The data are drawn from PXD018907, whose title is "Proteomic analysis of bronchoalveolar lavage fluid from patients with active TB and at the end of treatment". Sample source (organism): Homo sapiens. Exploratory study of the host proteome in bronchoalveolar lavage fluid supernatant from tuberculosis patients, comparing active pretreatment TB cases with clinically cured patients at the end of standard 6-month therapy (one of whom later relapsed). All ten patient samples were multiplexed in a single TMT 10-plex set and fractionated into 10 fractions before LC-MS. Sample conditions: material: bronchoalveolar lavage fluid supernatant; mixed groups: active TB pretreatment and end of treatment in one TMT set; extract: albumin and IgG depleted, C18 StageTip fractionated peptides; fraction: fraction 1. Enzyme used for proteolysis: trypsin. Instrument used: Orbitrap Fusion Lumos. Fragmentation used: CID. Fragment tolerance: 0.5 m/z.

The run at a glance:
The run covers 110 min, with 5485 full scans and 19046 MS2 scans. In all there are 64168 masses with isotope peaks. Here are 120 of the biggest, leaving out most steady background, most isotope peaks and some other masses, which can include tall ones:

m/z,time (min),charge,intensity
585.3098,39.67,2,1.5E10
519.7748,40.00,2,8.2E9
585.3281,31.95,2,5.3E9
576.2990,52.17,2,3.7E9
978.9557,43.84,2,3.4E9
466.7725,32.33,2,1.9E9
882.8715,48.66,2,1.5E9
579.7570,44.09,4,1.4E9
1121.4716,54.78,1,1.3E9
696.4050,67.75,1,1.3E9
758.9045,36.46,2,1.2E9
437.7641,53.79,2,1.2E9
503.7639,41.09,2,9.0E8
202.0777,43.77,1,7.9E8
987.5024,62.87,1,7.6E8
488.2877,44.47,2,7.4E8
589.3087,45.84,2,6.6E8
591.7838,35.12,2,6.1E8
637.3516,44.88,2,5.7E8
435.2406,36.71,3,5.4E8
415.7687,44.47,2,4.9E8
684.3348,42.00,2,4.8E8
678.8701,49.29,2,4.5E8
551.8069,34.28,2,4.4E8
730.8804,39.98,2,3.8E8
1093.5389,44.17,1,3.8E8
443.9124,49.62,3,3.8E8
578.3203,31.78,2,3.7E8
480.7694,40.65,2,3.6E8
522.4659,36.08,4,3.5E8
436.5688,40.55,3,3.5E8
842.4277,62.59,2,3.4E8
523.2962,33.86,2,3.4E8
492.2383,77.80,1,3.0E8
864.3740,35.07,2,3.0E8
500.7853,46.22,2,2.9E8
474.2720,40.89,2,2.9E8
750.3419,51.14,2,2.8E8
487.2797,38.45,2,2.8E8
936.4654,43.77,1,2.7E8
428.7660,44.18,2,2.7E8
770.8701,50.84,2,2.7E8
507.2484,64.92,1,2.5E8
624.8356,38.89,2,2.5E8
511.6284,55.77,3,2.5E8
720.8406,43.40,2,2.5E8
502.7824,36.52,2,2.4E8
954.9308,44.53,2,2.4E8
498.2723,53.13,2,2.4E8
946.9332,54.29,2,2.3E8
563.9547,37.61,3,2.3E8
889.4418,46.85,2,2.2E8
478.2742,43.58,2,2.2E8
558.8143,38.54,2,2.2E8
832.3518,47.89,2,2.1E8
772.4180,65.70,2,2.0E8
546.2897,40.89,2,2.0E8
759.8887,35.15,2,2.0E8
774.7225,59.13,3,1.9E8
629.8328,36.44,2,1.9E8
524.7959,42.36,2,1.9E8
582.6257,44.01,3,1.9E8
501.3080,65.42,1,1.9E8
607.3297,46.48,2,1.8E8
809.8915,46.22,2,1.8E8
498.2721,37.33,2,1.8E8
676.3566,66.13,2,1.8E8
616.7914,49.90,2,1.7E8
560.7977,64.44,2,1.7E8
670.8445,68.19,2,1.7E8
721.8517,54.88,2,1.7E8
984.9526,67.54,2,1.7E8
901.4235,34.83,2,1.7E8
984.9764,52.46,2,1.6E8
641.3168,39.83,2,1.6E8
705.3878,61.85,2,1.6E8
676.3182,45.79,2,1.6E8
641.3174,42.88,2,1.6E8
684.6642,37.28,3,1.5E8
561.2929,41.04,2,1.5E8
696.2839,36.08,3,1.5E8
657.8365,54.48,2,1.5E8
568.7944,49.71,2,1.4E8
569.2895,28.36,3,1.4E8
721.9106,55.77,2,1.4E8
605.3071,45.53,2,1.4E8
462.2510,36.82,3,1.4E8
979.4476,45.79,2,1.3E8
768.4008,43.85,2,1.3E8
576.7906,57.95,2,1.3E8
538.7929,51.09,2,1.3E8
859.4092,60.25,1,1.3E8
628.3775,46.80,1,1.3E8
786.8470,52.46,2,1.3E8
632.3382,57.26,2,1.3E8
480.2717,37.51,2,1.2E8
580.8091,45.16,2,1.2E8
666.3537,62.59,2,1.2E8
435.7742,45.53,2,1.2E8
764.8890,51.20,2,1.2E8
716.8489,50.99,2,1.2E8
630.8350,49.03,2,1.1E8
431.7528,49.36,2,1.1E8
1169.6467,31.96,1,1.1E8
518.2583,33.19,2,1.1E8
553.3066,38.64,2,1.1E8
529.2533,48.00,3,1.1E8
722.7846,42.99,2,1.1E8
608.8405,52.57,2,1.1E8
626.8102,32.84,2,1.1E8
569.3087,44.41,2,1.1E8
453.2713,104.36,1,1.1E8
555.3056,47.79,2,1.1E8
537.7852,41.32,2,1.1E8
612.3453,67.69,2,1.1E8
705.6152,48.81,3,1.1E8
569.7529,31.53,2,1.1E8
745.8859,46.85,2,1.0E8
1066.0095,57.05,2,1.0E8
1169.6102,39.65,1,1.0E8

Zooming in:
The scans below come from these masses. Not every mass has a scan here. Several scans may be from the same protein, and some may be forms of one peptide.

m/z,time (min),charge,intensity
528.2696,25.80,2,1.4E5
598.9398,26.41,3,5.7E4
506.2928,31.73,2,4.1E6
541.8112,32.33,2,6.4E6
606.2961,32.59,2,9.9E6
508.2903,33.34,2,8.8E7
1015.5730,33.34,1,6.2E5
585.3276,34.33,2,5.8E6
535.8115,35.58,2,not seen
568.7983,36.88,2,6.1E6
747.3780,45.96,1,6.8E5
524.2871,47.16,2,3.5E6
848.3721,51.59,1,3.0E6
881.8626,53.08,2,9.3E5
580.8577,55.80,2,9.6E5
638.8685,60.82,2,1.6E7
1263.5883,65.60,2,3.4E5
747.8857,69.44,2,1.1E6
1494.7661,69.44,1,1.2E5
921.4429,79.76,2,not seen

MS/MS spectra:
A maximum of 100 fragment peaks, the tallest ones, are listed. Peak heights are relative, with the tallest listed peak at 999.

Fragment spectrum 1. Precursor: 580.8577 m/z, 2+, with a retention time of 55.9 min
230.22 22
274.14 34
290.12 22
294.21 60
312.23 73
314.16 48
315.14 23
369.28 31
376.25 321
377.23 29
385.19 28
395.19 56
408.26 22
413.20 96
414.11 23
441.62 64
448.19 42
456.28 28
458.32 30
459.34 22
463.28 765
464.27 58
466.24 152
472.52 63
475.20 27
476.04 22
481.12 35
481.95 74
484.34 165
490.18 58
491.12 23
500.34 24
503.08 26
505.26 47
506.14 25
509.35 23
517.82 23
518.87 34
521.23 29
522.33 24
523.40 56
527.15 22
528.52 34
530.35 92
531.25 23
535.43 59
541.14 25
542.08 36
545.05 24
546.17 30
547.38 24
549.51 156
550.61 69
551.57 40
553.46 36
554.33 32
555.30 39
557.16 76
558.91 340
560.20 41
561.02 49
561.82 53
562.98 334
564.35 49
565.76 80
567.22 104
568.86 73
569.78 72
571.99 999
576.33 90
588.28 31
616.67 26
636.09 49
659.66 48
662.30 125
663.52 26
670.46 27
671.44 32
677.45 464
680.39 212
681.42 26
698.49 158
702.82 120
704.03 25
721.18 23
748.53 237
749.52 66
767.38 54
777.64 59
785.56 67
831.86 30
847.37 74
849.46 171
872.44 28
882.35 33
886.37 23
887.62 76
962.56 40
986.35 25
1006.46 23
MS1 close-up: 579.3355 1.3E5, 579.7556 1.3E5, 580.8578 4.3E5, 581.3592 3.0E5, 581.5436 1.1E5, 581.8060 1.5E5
Labelled peaks: 376.25 [y1 +K[TMT6plex]], 463.28 [y2 +S], 576.33 [y3 +L], 677.45 [y4 +T], 748.53 [y5 +A], 849.46 [y6 +T], 962.56 [y7 +L], 530.35 [y8(2+) +P], 312.23 [b3 +TPL], 413.20 [b4 +T], 484.34 [b5 +A], 698.49 [b7 +TL], 785.56 [b8 +S], 294.21 [b3-H2O], 395.19 [b4-H2O], 466.24 [b5-H2O], 567.22 [b6-H2O], 680.39 [b7-H2O], 767.38 [b8-H2O], 571.99 [p-H2O(2+)], 377.23 [y1 13C], 414.11 [b4 13C], 464.27 [y2 13C], 681.42 [b7-H2O 13C], 749.52 [y5 13C]
Best candidate: TPLTATLSK[TMT6plex] (prob. 99%)

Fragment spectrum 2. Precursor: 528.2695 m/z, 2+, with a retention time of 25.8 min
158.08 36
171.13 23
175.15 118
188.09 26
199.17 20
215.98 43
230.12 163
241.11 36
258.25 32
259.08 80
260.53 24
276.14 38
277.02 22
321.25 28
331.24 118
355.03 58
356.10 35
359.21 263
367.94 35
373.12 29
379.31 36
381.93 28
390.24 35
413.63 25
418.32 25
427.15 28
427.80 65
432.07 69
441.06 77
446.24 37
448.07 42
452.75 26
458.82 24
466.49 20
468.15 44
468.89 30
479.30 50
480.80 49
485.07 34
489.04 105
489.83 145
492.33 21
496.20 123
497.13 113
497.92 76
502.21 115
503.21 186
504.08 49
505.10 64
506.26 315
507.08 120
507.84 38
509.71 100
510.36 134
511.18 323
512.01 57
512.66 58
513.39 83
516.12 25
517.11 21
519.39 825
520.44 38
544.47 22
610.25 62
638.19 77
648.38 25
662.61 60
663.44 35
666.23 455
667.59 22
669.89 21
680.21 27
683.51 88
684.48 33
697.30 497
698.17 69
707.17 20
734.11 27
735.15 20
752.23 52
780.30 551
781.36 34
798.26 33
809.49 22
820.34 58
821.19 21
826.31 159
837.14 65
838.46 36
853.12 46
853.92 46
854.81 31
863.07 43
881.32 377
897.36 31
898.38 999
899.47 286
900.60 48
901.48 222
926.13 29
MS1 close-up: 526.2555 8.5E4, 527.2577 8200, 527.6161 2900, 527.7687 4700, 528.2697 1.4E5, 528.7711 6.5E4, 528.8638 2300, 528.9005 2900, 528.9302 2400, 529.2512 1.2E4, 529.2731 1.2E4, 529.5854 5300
Labelled peaks: 175.15 [y1 +R], 276.14 [y2 +T], 390.24 [y3 +N], 610.25 [y5 +GY], 697.30 [y6 +S], 359.21 [b1 +[TMT6plex]-E], 446.24 [b2 +S], 503.21 [b3 +G], 666.23 [b4 +Y], 780.30 [b5 +N], 881.32 [b6 +T], 158.08 [y1-NH3], 259.08 [y2-NH3], 373.12 [y3-NH3], 680.21 [y6-NH3], 331.24 [a1], 519.39 [p-H2O(2+)], 504.08 [b3 13C], 698.17 [y6 13C], 781.36 [b5 13C]
Best candidate: [TMT6plex]-ESGYNTR (prob. 99%)

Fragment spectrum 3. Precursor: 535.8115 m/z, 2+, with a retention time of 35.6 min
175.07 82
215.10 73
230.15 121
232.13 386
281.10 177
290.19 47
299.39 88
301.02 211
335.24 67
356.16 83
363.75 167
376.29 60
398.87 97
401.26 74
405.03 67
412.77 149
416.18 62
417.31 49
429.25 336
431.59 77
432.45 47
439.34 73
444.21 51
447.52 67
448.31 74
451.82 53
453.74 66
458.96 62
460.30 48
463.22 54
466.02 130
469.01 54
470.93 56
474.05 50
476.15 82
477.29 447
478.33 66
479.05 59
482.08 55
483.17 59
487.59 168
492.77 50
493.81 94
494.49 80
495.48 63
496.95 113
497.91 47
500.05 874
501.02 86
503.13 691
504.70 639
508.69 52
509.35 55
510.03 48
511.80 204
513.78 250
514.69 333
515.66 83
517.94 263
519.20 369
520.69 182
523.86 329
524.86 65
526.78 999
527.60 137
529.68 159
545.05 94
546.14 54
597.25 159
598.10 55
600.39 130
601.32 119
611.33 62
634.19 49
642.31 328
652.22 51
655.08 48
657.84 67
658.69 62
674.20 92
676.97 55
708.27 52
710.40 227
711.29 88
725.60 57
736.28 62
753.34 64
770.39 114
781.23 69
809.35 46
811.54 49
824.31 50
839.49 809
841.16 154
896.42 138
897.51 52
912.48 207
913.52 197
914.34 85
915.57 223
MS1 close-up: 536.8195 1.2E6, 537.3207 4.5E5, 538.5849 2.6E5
Labelled peaks: 175.07 [y1 +R], 232.13 [y2 +G], 642.31 [y6], 770.39 [y7 +Q], 429.25 [b2 +[TMT6plex]-AQ], 597.25 [b4 +PA], 710.40 [b5 +L], 839.49 [b6 +E], 896.42 [b7 +G], 215.10 [y2-NH3], 753.34 [y7-NH3], 509.35 [b3-NH3], 401.26 [a2], 526.78 [p-H2O(2+)], 598.10 [b4 13C], 711.29 [b5 13C], 897.51 [b7 13C]
Best candidate: [TMT6plex]-AQPALEGR (prob. 99%)

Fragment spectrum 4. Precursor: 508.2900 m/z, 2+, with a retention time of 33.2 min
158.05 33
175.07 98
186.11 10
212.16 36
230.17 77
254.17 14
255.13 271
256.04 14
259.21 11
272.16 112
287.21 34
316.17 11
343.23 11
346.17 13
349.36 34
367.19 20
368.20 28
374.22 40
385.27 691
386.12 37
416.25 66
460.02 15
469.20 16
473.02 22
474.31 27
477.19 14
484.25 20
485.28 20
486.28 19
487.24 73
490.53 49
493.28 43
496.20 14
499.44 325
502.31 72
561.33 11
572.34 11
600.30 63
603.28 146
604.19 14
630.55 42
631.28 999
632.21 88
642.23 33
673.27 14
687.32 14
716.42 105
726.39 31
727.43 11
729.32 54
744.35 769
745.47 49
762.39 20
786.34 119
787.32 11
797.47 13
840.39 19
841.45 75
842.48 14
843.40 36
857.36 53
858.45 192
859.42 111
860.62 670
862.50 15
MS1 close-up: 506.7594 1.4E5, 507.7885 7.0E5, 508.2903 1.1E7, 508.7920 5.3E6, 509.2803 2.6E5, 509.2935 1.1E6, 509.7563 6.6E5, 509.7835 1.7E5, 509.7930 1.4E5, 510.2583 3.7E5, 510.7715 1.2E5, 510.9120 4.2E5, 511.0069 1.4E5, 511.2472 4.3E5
Labelled peaks: 175.07 [y1 +R], 272.16 [y2 +P], 385.27 [y3 +L], 642.23 [y5 +QE], 729.32 [y6 +S], 287.21 [b1 +[TMT6plex]-G], 374.22 [b2 +S], 502.31 [b3 +Q], 631.28 [b4 +E], 744.35 [b5 +L], 841.45 [b6 +P], 158.05 [y1-NH3], 255.13 [y2-NH3], 367.19 [y3-H2O], 368.20 [y3-NH3], 726.39 [b5-H2O], 474.31 [a3], 603.28 [a4], 716.42 [a5], 499.44 [p-H2O(2+)], 386.12 [y3 13C], 632.21 [b4 13C], 745.47 [b5 13C], 842.48 [b6 13C]
Best candidate: [TMT6plex]-GSQELPR (prob. 98%)

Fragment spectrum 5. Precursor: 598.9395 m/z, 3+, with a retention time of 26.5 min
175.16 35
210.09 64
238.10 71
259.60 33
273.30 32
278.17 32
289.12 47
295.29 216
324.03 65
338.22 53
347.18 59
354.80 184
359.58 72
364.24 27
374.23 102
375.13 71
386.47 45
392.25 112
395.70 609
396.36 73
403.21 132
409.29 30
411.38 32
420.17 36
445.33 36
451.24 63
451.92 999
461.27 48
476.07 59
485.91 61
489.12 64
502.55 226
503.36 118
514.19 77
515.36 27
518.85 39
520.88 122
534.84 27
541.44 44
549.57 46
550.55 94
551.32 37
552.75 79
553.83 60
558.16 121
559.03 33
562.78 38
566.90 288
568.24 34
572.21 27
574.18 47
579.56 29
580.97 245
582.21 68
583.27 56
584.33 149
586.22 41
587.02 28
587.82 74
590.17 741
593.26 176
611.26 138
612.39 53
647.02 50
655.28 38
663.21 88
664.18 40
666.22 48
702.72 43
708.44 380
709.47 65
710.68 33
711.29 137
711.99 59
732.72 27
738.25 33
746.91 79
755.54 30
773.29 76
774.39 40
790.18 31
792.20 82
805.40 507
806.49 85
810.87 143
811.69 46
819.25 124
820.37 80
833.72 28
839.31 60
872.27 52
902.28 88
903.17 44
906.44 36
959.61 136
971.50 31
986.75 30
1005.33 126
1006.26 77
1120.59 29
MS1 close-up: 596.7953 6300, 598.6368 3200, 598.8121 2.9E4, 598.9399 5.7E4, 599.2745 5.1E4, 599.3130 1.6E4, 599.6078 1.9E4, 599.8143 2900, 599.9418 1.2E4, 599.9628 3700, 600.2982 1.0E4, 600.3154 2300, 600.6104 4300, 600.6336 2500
Labelled peaks: 175.16 [y1 +R], 374.23 [y3 +AQ], 663.21 [y5 +C[Carbamidomethyl]E], 792.20 [y6 +E], 906.44 [y7 +N], 1005.33 [y8 +V], 1120.59 [y9 +D], 395.70 [b4(2+)], 502.55 [b6(2+) +VN], 566.90 [b7(2+) +E], 711.29 [b9(2+) +C[Carbamidomethyl]E], 810.87 [b11(2+) +AQ], 593.26 [p-H2O(3+)], 664.18 [y5 13C], 1006.26 [y8 13C]
Best candidate: [TMT6plex]-RC[Carbamidomethyl]EDVNEC[Carbamidomethyl]EAQR (prob. 99%)

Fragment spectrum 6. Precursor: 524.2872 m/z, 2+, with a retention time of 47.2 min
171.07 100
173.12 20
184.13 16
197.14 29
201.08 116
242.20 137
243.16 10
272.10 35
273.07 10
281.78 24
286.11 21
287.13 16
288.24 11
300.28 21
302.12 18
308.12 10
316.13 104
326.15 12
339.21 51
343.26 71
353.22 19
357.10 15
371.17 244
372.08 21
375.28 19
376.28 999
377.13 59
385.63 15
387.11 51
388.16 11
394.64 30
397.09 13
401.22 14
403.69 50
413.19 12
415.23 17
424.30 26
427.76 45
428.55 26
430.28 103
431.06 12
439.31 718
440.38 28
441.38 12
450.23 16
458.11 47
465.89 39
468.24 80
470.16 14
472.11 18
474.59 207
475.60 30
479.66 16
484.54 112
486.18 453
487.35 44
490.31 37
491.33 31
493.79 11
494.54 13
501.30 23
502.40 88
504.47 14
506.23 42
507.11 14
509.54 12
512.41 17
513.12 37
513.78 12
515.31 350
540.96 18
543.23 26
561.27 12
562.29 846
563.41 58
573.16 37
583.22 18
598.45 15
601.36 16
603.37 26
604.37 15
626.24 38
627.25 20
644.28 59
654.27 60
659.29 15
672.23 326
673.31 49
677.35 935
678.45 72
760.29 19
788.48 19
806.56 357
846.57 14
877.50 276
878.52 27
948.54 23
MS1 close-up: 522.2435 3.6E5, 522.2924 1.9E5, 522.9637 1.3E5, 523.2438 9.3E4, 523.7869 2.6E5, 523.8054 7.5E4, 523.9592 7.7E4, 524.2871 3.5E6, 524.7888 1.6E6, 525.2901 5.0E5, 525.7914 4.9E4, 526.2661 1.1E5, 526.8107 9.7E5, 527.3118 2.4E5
Labelled peaks: 376.28 [y1 +K[TMT6plex]], 562.29 [y2 +W], 677.35 [y3 +D], 806.56 [y4 +E], 403.69 [y4(2+)], 877.50 [y5 +A], 439.31 [y5(2+)], 948.54 [y6 +A], 474.59 [y6(2+)], 171.07 [b2 +VA], 242.20 [b3 +A], 371.17 [b4 +E], 486.18 [b5 +D], 672.23 [b6 +W], 430.28 [y5-H2O(2+)], 468.24 [b5-H2O], 654.27 [b6-H2O], 644.28 [a6], 515.31 [p-H2O(2+)], 372.08 [b4 13C], 377.13 [y1 13C], 487.35 [b5 13C], 563.41 [y2 13C], 673.31 [b6 13C], 678.45 [y3 13C], 878.52 [y5 13C]
Best candidate: VAAEDWK[TMT6plex] (prob. 99%)

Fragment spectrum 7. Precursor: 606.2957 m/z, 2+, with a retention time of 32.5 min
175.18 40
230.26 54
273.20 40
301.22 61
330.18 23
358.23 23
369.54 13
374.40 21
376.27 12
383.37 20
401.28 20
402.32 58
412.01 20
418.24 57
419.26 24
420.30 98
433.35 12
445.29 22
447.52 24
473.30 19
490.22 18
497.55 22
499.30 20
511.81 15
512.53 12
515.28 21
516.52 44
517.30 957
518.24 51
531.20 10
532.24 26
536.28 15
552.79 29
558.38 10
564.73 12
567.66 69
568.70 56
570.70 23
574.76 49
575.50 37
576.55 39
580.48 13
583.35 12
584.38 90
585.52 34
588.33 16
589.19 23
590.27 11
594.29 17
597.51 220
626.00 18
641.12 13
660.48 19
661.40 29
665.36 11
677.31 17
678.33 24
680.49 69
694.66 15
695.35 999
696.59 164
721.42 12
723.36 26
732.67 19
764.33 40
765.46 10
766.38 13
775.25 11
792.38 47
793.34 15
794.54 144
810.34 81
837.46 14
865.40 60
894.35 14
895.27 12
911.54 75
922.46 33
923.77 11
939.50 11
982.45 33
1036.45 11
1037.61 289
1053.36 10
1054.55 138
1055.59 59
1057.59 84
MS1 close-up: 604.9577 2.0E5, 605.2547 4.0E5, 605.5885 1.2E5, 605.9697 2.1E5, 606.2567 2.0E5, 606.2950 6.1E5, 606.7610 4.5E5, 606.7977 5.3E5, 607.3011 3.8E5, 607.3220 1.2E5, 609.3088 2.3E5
Labelled peaks: 175.18 [y1 +R], 418.24 [y4 +AGD], 532.24 [y5 +N], 695.35 [y6 +Y], 810.34 [y7 +N[Deamidated]], 911.54 [y8 +T], 301.22 [b1 +[TMT6plex]-A], 402.32 [b2 +T], 517.30 [b3 +N[Deamidated]], 680.49 [b4 +Y], 794.54 [b5 +N], 865.40 [b6 +A], 922.46 [b7 +G], 1037.61 [b8 +D], 330.18 [y3-NH3], 401.28 [y4-NH3], 515.28 [y5-NH3], 678.33 [y6-NH3], 792.38 [y7-H2O], 499.30 [b3-H2O], 374.40 [a2], 597.51 [p-H2O(2+)], 518.24 [b3 13C]
Best candidate: [TMT6plex]-ATN[Deamidated]YNAGDR (prob. 99%)

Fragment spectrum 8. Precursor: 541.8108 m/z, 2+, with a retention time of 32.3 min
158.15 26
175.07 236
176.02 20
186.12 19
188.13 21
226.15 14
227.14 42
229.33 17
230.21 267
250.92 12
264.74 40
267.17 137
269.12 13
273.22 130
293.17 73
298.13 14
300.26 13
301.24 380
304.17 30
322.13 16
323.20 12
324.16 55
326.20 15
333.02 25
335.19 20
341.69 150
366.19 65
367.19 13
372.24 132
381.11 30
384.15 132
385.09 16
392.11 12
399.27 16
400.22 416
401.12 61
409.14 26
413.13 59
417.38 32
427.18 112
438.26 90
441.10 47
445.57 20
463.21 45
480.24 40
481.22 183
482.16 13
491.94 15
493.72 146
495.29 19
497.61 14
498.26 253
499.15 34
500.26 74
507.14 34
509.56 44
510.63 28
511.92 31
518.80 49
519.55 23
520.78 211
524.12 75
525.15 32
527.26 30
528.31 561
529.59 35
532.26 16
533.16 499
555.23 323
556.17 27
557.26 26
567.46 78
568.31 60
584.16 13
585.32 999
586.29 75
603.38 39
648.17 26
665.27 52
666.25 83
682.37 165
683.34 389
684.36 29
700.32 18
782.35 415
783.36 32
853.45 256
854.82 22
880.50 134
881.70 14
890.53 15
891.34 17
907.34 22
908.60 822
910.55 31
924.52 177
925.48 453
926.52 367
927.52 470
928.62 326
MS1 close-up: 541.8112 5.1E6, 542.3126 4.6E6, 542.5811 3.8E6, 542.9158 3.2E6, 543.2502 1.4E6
Labelled peaks: 175.07 [y1 +R], 304.17 [y2 +E], 498.26 [y4 +PP], 555.23 [y5 +G], 683.34 [y6 +Q], 782.35 [y7 +V], 301.24 [b1 +[TMT6plex]-A], 400.22 [b2 +V], 528.31 [b3 +Q], 585.32 [b4 +G], 682.37 [b5 +P], 908.60 [b7 +PE], 158.15 [y1-NH3], 384.15 [y3-NH3], 480.24 [y4-H2O], 481.22 [y4-NH3], 666.25 [y6-NH3], 273.22 [a1], 372.24 [a2], 500.26 [a3], 880.50 [a7], 533.16 [p-H2O(2+)], 385.09 [y3-NH3 13C], 482.16 [y4-NH3 13C], 499.15 [y4 13C], 556.17 [y5 13C], 586.29 [b4 13C], 684.36 [y6 13C], 783.36 [y7 13C]
Best candidate: [TMT6plex]-AVQGPPER (prob. 99%)

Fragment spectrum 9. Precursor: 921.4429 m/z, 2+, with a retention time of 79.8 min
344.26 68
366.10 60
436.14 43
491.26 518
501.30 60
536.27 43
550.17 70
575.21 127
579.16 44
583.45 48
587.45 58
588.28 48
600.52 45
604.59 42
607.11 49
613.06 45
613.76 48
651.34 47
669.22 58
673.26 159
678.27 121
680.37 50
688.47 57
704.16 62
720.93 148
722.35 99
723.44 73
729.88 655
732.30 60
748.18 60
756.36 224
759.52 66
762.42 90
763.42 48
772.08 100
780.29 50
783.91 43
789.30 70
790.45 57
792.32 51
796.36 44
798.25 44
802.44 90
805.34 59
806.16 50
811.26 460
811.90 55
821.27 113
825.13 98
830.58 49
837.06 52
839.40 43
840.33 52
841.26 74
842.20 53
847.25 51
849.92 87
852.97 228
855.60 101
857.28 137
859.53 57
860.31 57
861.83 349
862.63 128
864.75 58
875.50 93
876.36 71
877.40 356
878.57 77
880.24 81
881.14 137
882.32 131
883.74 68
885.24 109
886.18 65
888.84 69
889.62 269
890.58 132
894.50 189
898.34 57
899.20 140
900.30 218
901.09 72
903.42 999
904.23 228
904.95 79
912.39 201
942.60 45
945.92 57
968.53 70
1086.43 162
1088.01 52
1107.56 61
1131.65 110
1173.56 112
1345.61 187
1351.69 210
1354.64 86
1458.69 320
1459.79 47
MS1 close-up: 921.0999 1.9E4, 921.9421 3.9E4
Labelled peaks: 669.22 [y6], 756.36 [y7 +S], 1351.69 [y13], 344.26 [b1 +[TMT6plex]-N], 491.26 [b2 +F], 588.28 [b3 +P], 1086.43 [b8], 1173.56 [b9 +S], 1345.61 [b11 +GD], 1458.69 [b12 +L], 366.10 [y3-H2O], 651.34 [y6-H2O], 912.39 [p-H2O(2+)], 1459.79 [b12 13C]
Best candidate: [TMT6plex]-NFPPSQDASGDLYTT (prob. 99%)

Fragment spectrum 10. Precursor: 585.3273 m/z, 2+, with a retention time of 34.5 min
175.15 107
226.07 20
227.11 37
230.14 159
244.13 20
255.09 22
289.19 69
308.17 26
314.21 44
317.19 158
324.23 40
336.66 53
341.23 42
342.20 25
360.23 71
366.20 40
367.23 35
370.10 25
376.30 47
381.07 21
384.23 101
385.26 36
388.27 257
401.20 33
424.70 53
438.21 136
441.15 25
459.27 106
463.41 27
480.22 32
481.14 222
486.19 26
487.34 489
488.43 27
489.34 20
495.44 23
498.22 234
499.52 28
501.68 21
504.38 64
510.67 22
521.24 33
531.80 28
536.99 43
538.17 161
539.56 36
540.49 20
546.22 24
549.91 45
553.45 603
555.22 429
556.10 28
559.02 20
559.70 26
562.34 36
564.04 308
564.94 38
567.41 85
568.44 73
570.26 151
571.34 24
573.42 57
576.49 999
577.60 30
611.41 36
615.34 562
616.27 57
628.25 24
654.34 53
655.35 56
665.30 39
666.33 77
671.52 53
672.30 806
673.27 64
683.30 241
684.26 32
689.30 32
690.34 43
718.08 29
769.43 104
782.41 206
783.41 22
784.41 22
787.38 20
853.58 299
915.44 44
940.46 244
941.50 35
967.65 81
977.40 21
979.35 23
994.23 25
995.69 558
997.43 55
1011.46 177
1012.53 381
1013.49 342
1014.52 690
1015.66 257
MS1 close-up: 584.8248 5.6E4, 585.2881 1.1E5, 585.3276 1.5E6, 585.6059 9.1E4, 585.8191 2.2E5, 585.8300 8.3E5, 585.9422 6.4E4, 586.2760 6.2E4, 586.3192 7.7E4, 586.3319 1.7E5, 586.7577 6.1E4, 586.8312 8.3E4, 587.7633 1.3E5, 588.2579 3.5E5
Compared with scan 8, the neutral mass is about 87.03 Da heavier. Recurring here: that scan's y1, y4, y5, y6 and y7. Moved by the same mass: that scan's b1 to 388.27 (b2 here), b2 to 487.34 (b3 here), b3 to 615.34 (b4 here), b4 to 672.30 (b5 here), b5 to 769.43 (b6 here).
Labelled peaks: 175.15 [y1 +R], 401.20 [y3 +PE], 498.22 [y4 +P], 555.22 [y5 +G], 683.30 [y6 +Q], 782.41 [y7 +V], 853.58 [y8 +A], 317.19 [b1 +[TMT6plex]-S], 388.27 [b2 +A], 487.34 [b3 +V], 615.34 [b4 +Q], 672.30 [b5 +G], 769.43 [b6 +P], 384.23 [y3-NH3], 480.22 [y4-H2O], 481.14 [y4-NH3], 538.17 [y5-NH3], 665.30 [y6-H2O], 666.33 [y6-NH3], 654.34 [b5-H2O], 655.35 [b5-NH3], 289.19 [a1], 360.23 [a2], 459.27 [a3], 576.49 [p-H2O(2+)], 385.26 [y3-NH3 13C], 488.43 [b3 13C], 556.10 [y5 13C], 616.27 [b4 13C], 673.27 [b5 13C], 684.26 [y6 13C], 783.41 [y7 13C]
Best candidate: [TMT6plex]-SAVQGPPER (prob. 99%)

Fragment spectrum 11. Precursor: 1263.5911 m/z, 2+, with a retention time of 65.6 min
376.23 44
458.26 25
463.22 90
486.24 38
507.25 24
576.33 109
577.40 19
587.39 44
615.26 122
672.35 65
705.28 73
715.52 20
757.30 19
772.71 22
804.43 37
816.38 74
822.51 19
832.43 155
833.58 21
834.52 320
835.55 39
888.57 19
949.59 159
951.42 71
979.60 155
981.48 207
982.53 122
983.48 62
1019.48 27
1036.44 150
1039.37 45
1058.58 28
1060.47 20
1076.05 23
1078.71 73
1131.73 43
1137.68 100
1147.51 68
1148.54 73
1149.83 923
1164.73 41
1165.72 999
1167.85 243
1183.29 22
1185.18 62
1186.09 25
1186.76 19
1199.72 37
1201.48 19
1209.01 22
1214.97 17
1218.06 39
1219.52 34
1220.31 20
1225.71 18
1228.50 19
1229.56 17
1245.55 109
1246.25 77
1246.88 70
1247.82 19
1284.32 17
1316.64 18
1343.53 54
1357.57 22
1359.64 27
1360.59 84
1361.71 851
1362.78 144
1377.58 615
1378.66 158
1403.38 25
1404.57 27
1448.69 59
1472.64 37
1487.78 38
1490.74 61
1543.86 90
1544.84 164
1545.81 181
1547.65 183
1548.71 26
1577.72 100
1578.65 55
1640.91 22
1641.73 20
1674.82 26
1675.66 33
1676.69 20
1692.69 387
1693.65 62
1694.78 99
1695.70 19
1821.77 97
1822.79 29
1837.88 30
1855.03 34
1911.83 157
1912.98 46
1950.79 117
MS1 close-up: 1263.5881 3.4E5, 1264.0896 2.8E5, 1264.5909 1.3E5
Labelled peaks: 376.23 [y1 +K[TMT6plex]], 463.22 [y2 +S], 576.33 [y3 +L], 834.52 [y5 +EE], 949.59 [y6 +D], 1078.71 [y7 +E], 1149.83 [y8 +A], 1361.71 [y10 +PD], 1490.74 [y11 +E], 1547.65 [y12 +G], 1694.78 [y13 +F], 1911.83 [y15 +GC[Carbamidomethyl]], 486.24 [b2 +[TMT6plex]-QQ], 615.26 [b3 +E], 672.35 [b4 +G], 832.43 [b5 +C[Carbamidomethyl]], 979.60 [b6 +F], 1036.44 [b7 +G], 1165.72 [b8 +E], 1377.58 [b10 +PD], 1448.69 [b11 +A], 1577.72 [b12 +E], 1692.69 [b13 +D], 1821.77 [b14 +E], 1950.79 [b15 +E], 1472.64 [y11-H2O], 1837.88 [y14-NH3], 1019.48 [b7-NH3], 1147.51 [b8-H2O], 1148.54 [b8-NH3], 1245.55 [b9-NH3], 1359.64 [b10-H2O], 1360.59 [b10-NH3], 1674.82 [b13-H2O], 1675.66 [b13-NH3], 458.26 [a2], 587.39 [a3], 804.43 [a5], 951.42 [a6], 1137.68 [a8], 577.40 [y3 13C], 833.58 [b5 13C], 835.55 [y5 13C], 1362.78 [y10 13C], 1378.66 [b10 13C], 1548.71 [y12 13C], 1578.65 [b12 13C], 1676.69 [b13-NH3 13C], 1693.65 [b13 13C], 1695.70 [y13 13C], 1822.79 [b14 13C], 1912.98 [y15 13C]
Best candidate: [TMT6plex]-QQEGC[Carbamidomethyl]FGEPDAEDEELSK[TMT6plex] (prob. 99%)

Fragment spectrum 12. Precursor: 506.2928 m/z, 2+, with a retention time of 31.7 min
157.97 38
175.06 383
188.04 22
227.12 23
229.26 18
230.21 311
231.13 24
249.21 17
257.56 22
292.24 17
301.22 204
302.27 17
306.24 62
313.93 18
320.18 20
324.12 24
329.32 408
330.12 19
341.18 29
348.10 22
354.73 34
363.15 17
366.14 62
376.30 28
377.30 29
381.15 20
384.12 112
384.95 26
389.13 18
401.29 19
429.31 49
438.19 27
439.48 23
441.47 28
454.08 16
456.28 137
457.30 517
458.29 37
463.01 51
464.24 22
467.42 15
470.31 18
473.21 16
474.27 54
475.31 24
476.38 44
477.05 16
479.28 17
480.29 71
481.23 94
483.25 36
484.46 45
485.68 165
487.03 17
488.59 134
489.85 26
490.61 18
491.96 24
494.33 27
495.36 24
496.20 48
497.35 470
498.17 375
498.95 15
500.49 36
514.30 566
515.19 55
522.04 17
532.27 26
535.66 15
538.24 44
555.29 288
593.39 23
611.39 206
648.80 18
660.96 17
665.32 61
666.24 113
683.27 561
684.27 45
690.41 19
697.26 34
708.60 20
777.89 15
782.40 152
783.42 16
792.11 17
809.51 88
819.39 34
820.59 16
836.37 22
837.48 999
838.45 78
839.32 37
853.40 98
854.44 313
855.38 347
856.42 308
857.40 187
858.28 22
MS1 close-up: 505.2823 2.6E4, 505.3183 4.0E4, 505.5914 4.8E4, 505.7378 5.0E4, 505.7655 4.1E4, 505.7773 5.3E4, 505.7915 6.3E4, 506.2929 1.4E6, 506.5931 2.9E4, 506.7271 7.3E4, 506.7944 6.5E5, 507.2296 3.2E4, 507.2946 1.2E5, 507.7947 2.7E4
Against scan 8, the neutral mass is about 71.04 Da lighter. The peaks in common include that scan's y1, y5 and y6. Moved by the same mass: that scan's b2 to 329.32 (b1 here), b3 to 457.30 (b2 here), b4 to 514.30 (b3 here), b5 to 611.39 (b4 here), b7 to 837.48 (b6 here).
Labelled peaks: 175.06 [y1 +R], 555.29 [y5], 683.27 [y6 +Q], 329.32 [b1 +[TMT6plex]-V], 457.30 [b2 +Q], 514.30 [b3 +G], 611.39 [b4 +P], 837.48 [b6 +PE], 384.12 [y3-NH3], 480.29 [y4-H2O], 481.23 [y4-NH3], 538.24 [y5-NH3], 665.32 [y6-H2O], 666.24 [y6-NH3], 593.39 [b4-H2O], 819.39 [b6-H2O], 301.22 [a1], 429.31 [a2], 809.51 [a6], 497.35 [p-H2O(2+)], 384.95 [y3-NH3 13C], 458.29 [b2 13C], 515.19 [b3 13C], 684.27 [y6 13C], 838.45 [b6 13C]
Best candidate: [TMT6plex]-VQGPPER (prob. 99%)

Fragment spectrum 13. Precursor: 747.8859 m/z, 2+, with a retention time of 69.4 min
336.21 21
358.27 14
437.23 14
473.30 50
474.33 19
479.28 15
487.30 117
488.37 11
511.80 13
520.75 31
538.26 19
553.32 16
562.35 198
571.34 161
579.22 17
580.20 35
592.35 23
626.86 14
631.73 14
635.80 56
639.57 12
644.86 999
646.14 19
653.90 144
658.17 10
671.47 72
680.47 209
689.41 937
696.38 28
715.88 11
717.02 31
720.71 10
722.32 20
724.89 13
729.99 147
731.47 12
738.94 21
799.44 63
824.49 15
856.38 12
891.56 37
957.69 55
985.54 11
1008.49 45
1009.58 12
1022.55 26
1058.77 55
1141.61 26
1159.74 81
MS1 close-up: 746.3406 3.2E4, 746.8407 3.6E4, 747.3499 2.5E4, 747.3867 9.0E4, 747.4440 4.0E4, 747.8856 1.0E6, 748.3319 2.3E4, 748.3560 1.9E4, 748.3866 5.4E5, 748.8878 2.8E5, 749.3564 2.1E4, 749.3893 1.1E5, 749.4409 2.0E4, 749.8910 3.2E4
Labelled peaks: 336.21 [y3 +FAV], 437.23 [y4 +T], 696.38 [y7 +GTT], 1008.49 [y10 +PSQ], 487.30 [b2 +[TMT6plex]-QE], 671.47 [b4 +PS], 799.44 [b5 +Q], 957.69 [b7 +GT], 1159.74 [b9 +TT], 1141.61 [b9-H2O], 738.94 [p-H2O(2+)], 488.37 [b2 13C], 1009.58 [y10 13C]
Best candidate: [TMT6plex]-QEPSQGTTTFAV (prob. 99%)

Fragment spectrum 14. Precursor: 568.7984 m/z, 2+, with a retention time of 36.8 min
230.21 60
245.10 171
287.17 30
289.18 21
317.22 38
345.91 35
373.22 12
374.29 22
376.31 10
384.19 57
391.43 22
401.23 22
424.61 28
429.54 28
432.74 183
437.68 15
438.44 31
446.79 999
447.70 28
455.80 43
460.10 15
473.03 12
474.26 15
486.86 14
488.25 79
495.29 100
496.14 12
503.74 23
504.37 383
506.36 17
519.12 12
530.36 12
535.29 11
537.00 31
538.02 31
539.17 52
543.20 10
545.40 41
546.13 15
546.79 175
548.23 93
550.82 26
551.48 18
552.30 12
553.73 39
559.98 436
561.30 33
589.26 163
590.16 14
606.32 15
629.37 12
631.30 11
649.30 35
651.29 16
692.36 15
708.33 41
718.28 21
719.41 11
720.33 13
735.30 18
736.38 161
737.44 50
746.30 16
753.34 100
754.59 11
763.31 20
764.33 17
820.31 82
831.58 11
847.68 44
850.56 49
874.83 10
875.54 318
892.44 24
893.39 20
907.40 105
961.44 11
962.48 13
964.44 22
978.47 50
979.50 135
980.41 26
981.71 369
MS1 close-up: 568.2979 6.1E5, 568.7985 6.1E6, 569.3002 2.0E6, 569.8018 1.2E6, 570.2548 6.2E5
Labelled peaks: 245.10 [y2 +PE], 401.23 [y3 +R], 548.23 [y4 +F], 649.30 [y5 +T], 820.31 [y7 +GN], 317.22 [b1 +[TMT6plex]-S], 374.29 [b2 +G], 488.25 [b3 +N], 589.26 [b4 +T], 736.38 [b5 +F], 892.44 [b6 +R], 446.79 [b6(2+)], 495.29 [b7(2+) +P], 384.19 [y3-NH3], 718.28 [b5-H2O], 289.18 [a1], 561.30 [a4], 708.33 [a5], 559.98 [p-H2O(2+)], 590.16 [b4 13C], 737.44 [b5 13C]
Best candidate: [TMT6plex]-SGNTFRPE (prob. 99%)

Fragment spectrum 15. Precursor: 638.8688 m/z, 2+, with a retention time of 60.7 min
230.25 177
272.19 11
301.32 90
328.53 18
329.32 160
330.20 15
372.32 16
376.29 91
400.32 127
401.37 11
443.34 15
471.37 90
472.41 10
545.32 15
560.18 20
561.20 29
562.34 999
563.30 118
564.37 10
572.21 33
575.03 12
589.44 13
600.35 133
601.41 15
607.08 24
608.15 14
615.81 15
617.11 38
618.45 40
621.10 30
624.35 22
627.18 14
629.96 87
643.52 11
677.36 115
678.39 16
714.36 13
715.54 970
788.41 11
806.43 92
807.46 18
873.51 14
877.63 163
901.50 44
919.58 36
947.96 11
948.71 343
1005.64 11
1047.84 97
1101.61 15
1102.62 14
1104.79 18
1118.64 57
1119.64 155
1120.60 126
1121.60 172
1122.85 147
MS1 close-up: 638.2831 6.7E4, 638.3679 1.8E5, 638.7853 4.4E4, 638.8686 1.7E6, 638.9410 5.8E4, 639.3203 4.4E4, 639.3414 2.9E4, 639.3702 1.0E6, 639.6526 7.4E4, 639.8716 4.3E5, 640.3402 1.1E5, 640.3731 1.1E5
Compared with scan 6, the neutral mass is about 229.16 Da heavier. The peaks in common include scan 6's y1, y2, y3, y4, y5 and y6. Moved by the same mass: that scan's b2 to 400.32, b3 to 471.37, b4 to 600.35, b5 to 715.54, b6 to 901.50.
Labelled peaks: 376.29 [y1 +K[TMT6plex]], 562.34 [y2 +W], 677.36 [y3 +D], 806.43 [y4 +E], 877.63 [y5 +A], 948.71 [y6 +A], 329.32 [b1 +[TMT6plex]-V], 400.32 [b2 +A], 471.37 [b3 +A], 600.35 [b4 +E], 715.54 [b5 +D], 901.50 [b6 +W], 301.32 [a1], 629.96 [p-H2O(2+)], 401.37 [b2 13C], 472.41 [b3 13C], 563.30 [y2 13C], 601.41 [b4 13C], 678.39 [y3 13C], 807.46 [y4 13C]
Best candidate: [TMT6plex]-VAAEDWK[TMT6plex] (prob. 99%)

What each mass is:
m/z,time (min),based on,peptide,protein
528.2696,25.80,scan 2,[TMT6plex]-ESGYNTR,LYZ
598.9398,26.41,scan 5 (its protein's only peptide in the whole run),[TMT6plex]-RC[Carbamidomethyl]EDVNEC[Carbamidomethyl]EAQR,FBLN2 (rests on one peptide)
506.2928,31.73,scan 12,[TMT6plex]-VQGPPER,IGHA1 (or a close relative)
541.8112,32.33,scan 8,[TMT6plex]-AVQGPPER,IGHA1 (or a close relative)
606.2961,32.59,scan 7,[TMT6plex]-ATN[Deamidated]YNAGDR,LYZ
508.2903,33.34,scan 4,[TMT6plex]-GSQELPR,IGHA1 (or a close relative)
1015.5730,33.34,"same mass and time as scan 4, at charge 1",[TMT6plex]-GSQELPR,IGHA1 (or a close relative)
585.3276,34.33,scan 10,[TMT6plex]-SAVQGPPER,IGHA1 (or a close relative)
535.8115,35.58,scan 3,[TMT6plex]-AQPALEGR,CD55
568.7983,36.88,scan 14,[TMT6plex]-SGNTFRPE,IGHA1 (or a close relative)
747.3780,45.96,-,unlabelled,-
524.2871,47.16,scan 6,VAAEDWK[TMT6plex],IGHA1 (or a close relative)
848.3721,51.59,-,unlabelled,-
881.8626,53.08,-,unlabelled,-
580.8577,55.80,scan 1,TPLTATLSK[TMT6plex],IGHA1
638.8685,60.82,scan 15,[TMT6plex]-VAAEDWK[TMT6plex],IGHA1 (or a close relative)
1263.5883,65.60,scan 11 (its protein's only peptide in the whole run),[TMT6plex]-QQEGC[Carbamidomethyl]FGEPDAEDEELSK[TMT6plex],C16orf89 (rests on one peptide)
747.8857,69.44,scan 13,[TMT6plex]-QEPSQGTTTFAV,IGHA1
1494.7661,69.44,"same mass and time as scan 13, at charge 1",[TMT6plex]-QEPSQGTTTFAV,IGHA1
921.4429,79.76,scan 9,[TMT6plex]-NFPPSQDASGDLYTT,IGHA1 (or a close relative)

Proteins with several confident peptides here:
- Scans 1, 4, 6, 8, 9, 10, 12, 13, 14 and 15: 9 peptides of Immunoglobulin heavy constant alpha 1 (IGHA1, P01876). These scans cover residues 52-66, 169-177, 213-229, 267-273, 283-294 and 300-306 of its 398 residues. 7 of the peptides could also come from a close relative.
- Scans 2 and 7: 2 peptides of Lysozyme C (LYZ, P61626). These scans cover residues 53-68 of its 148 residues.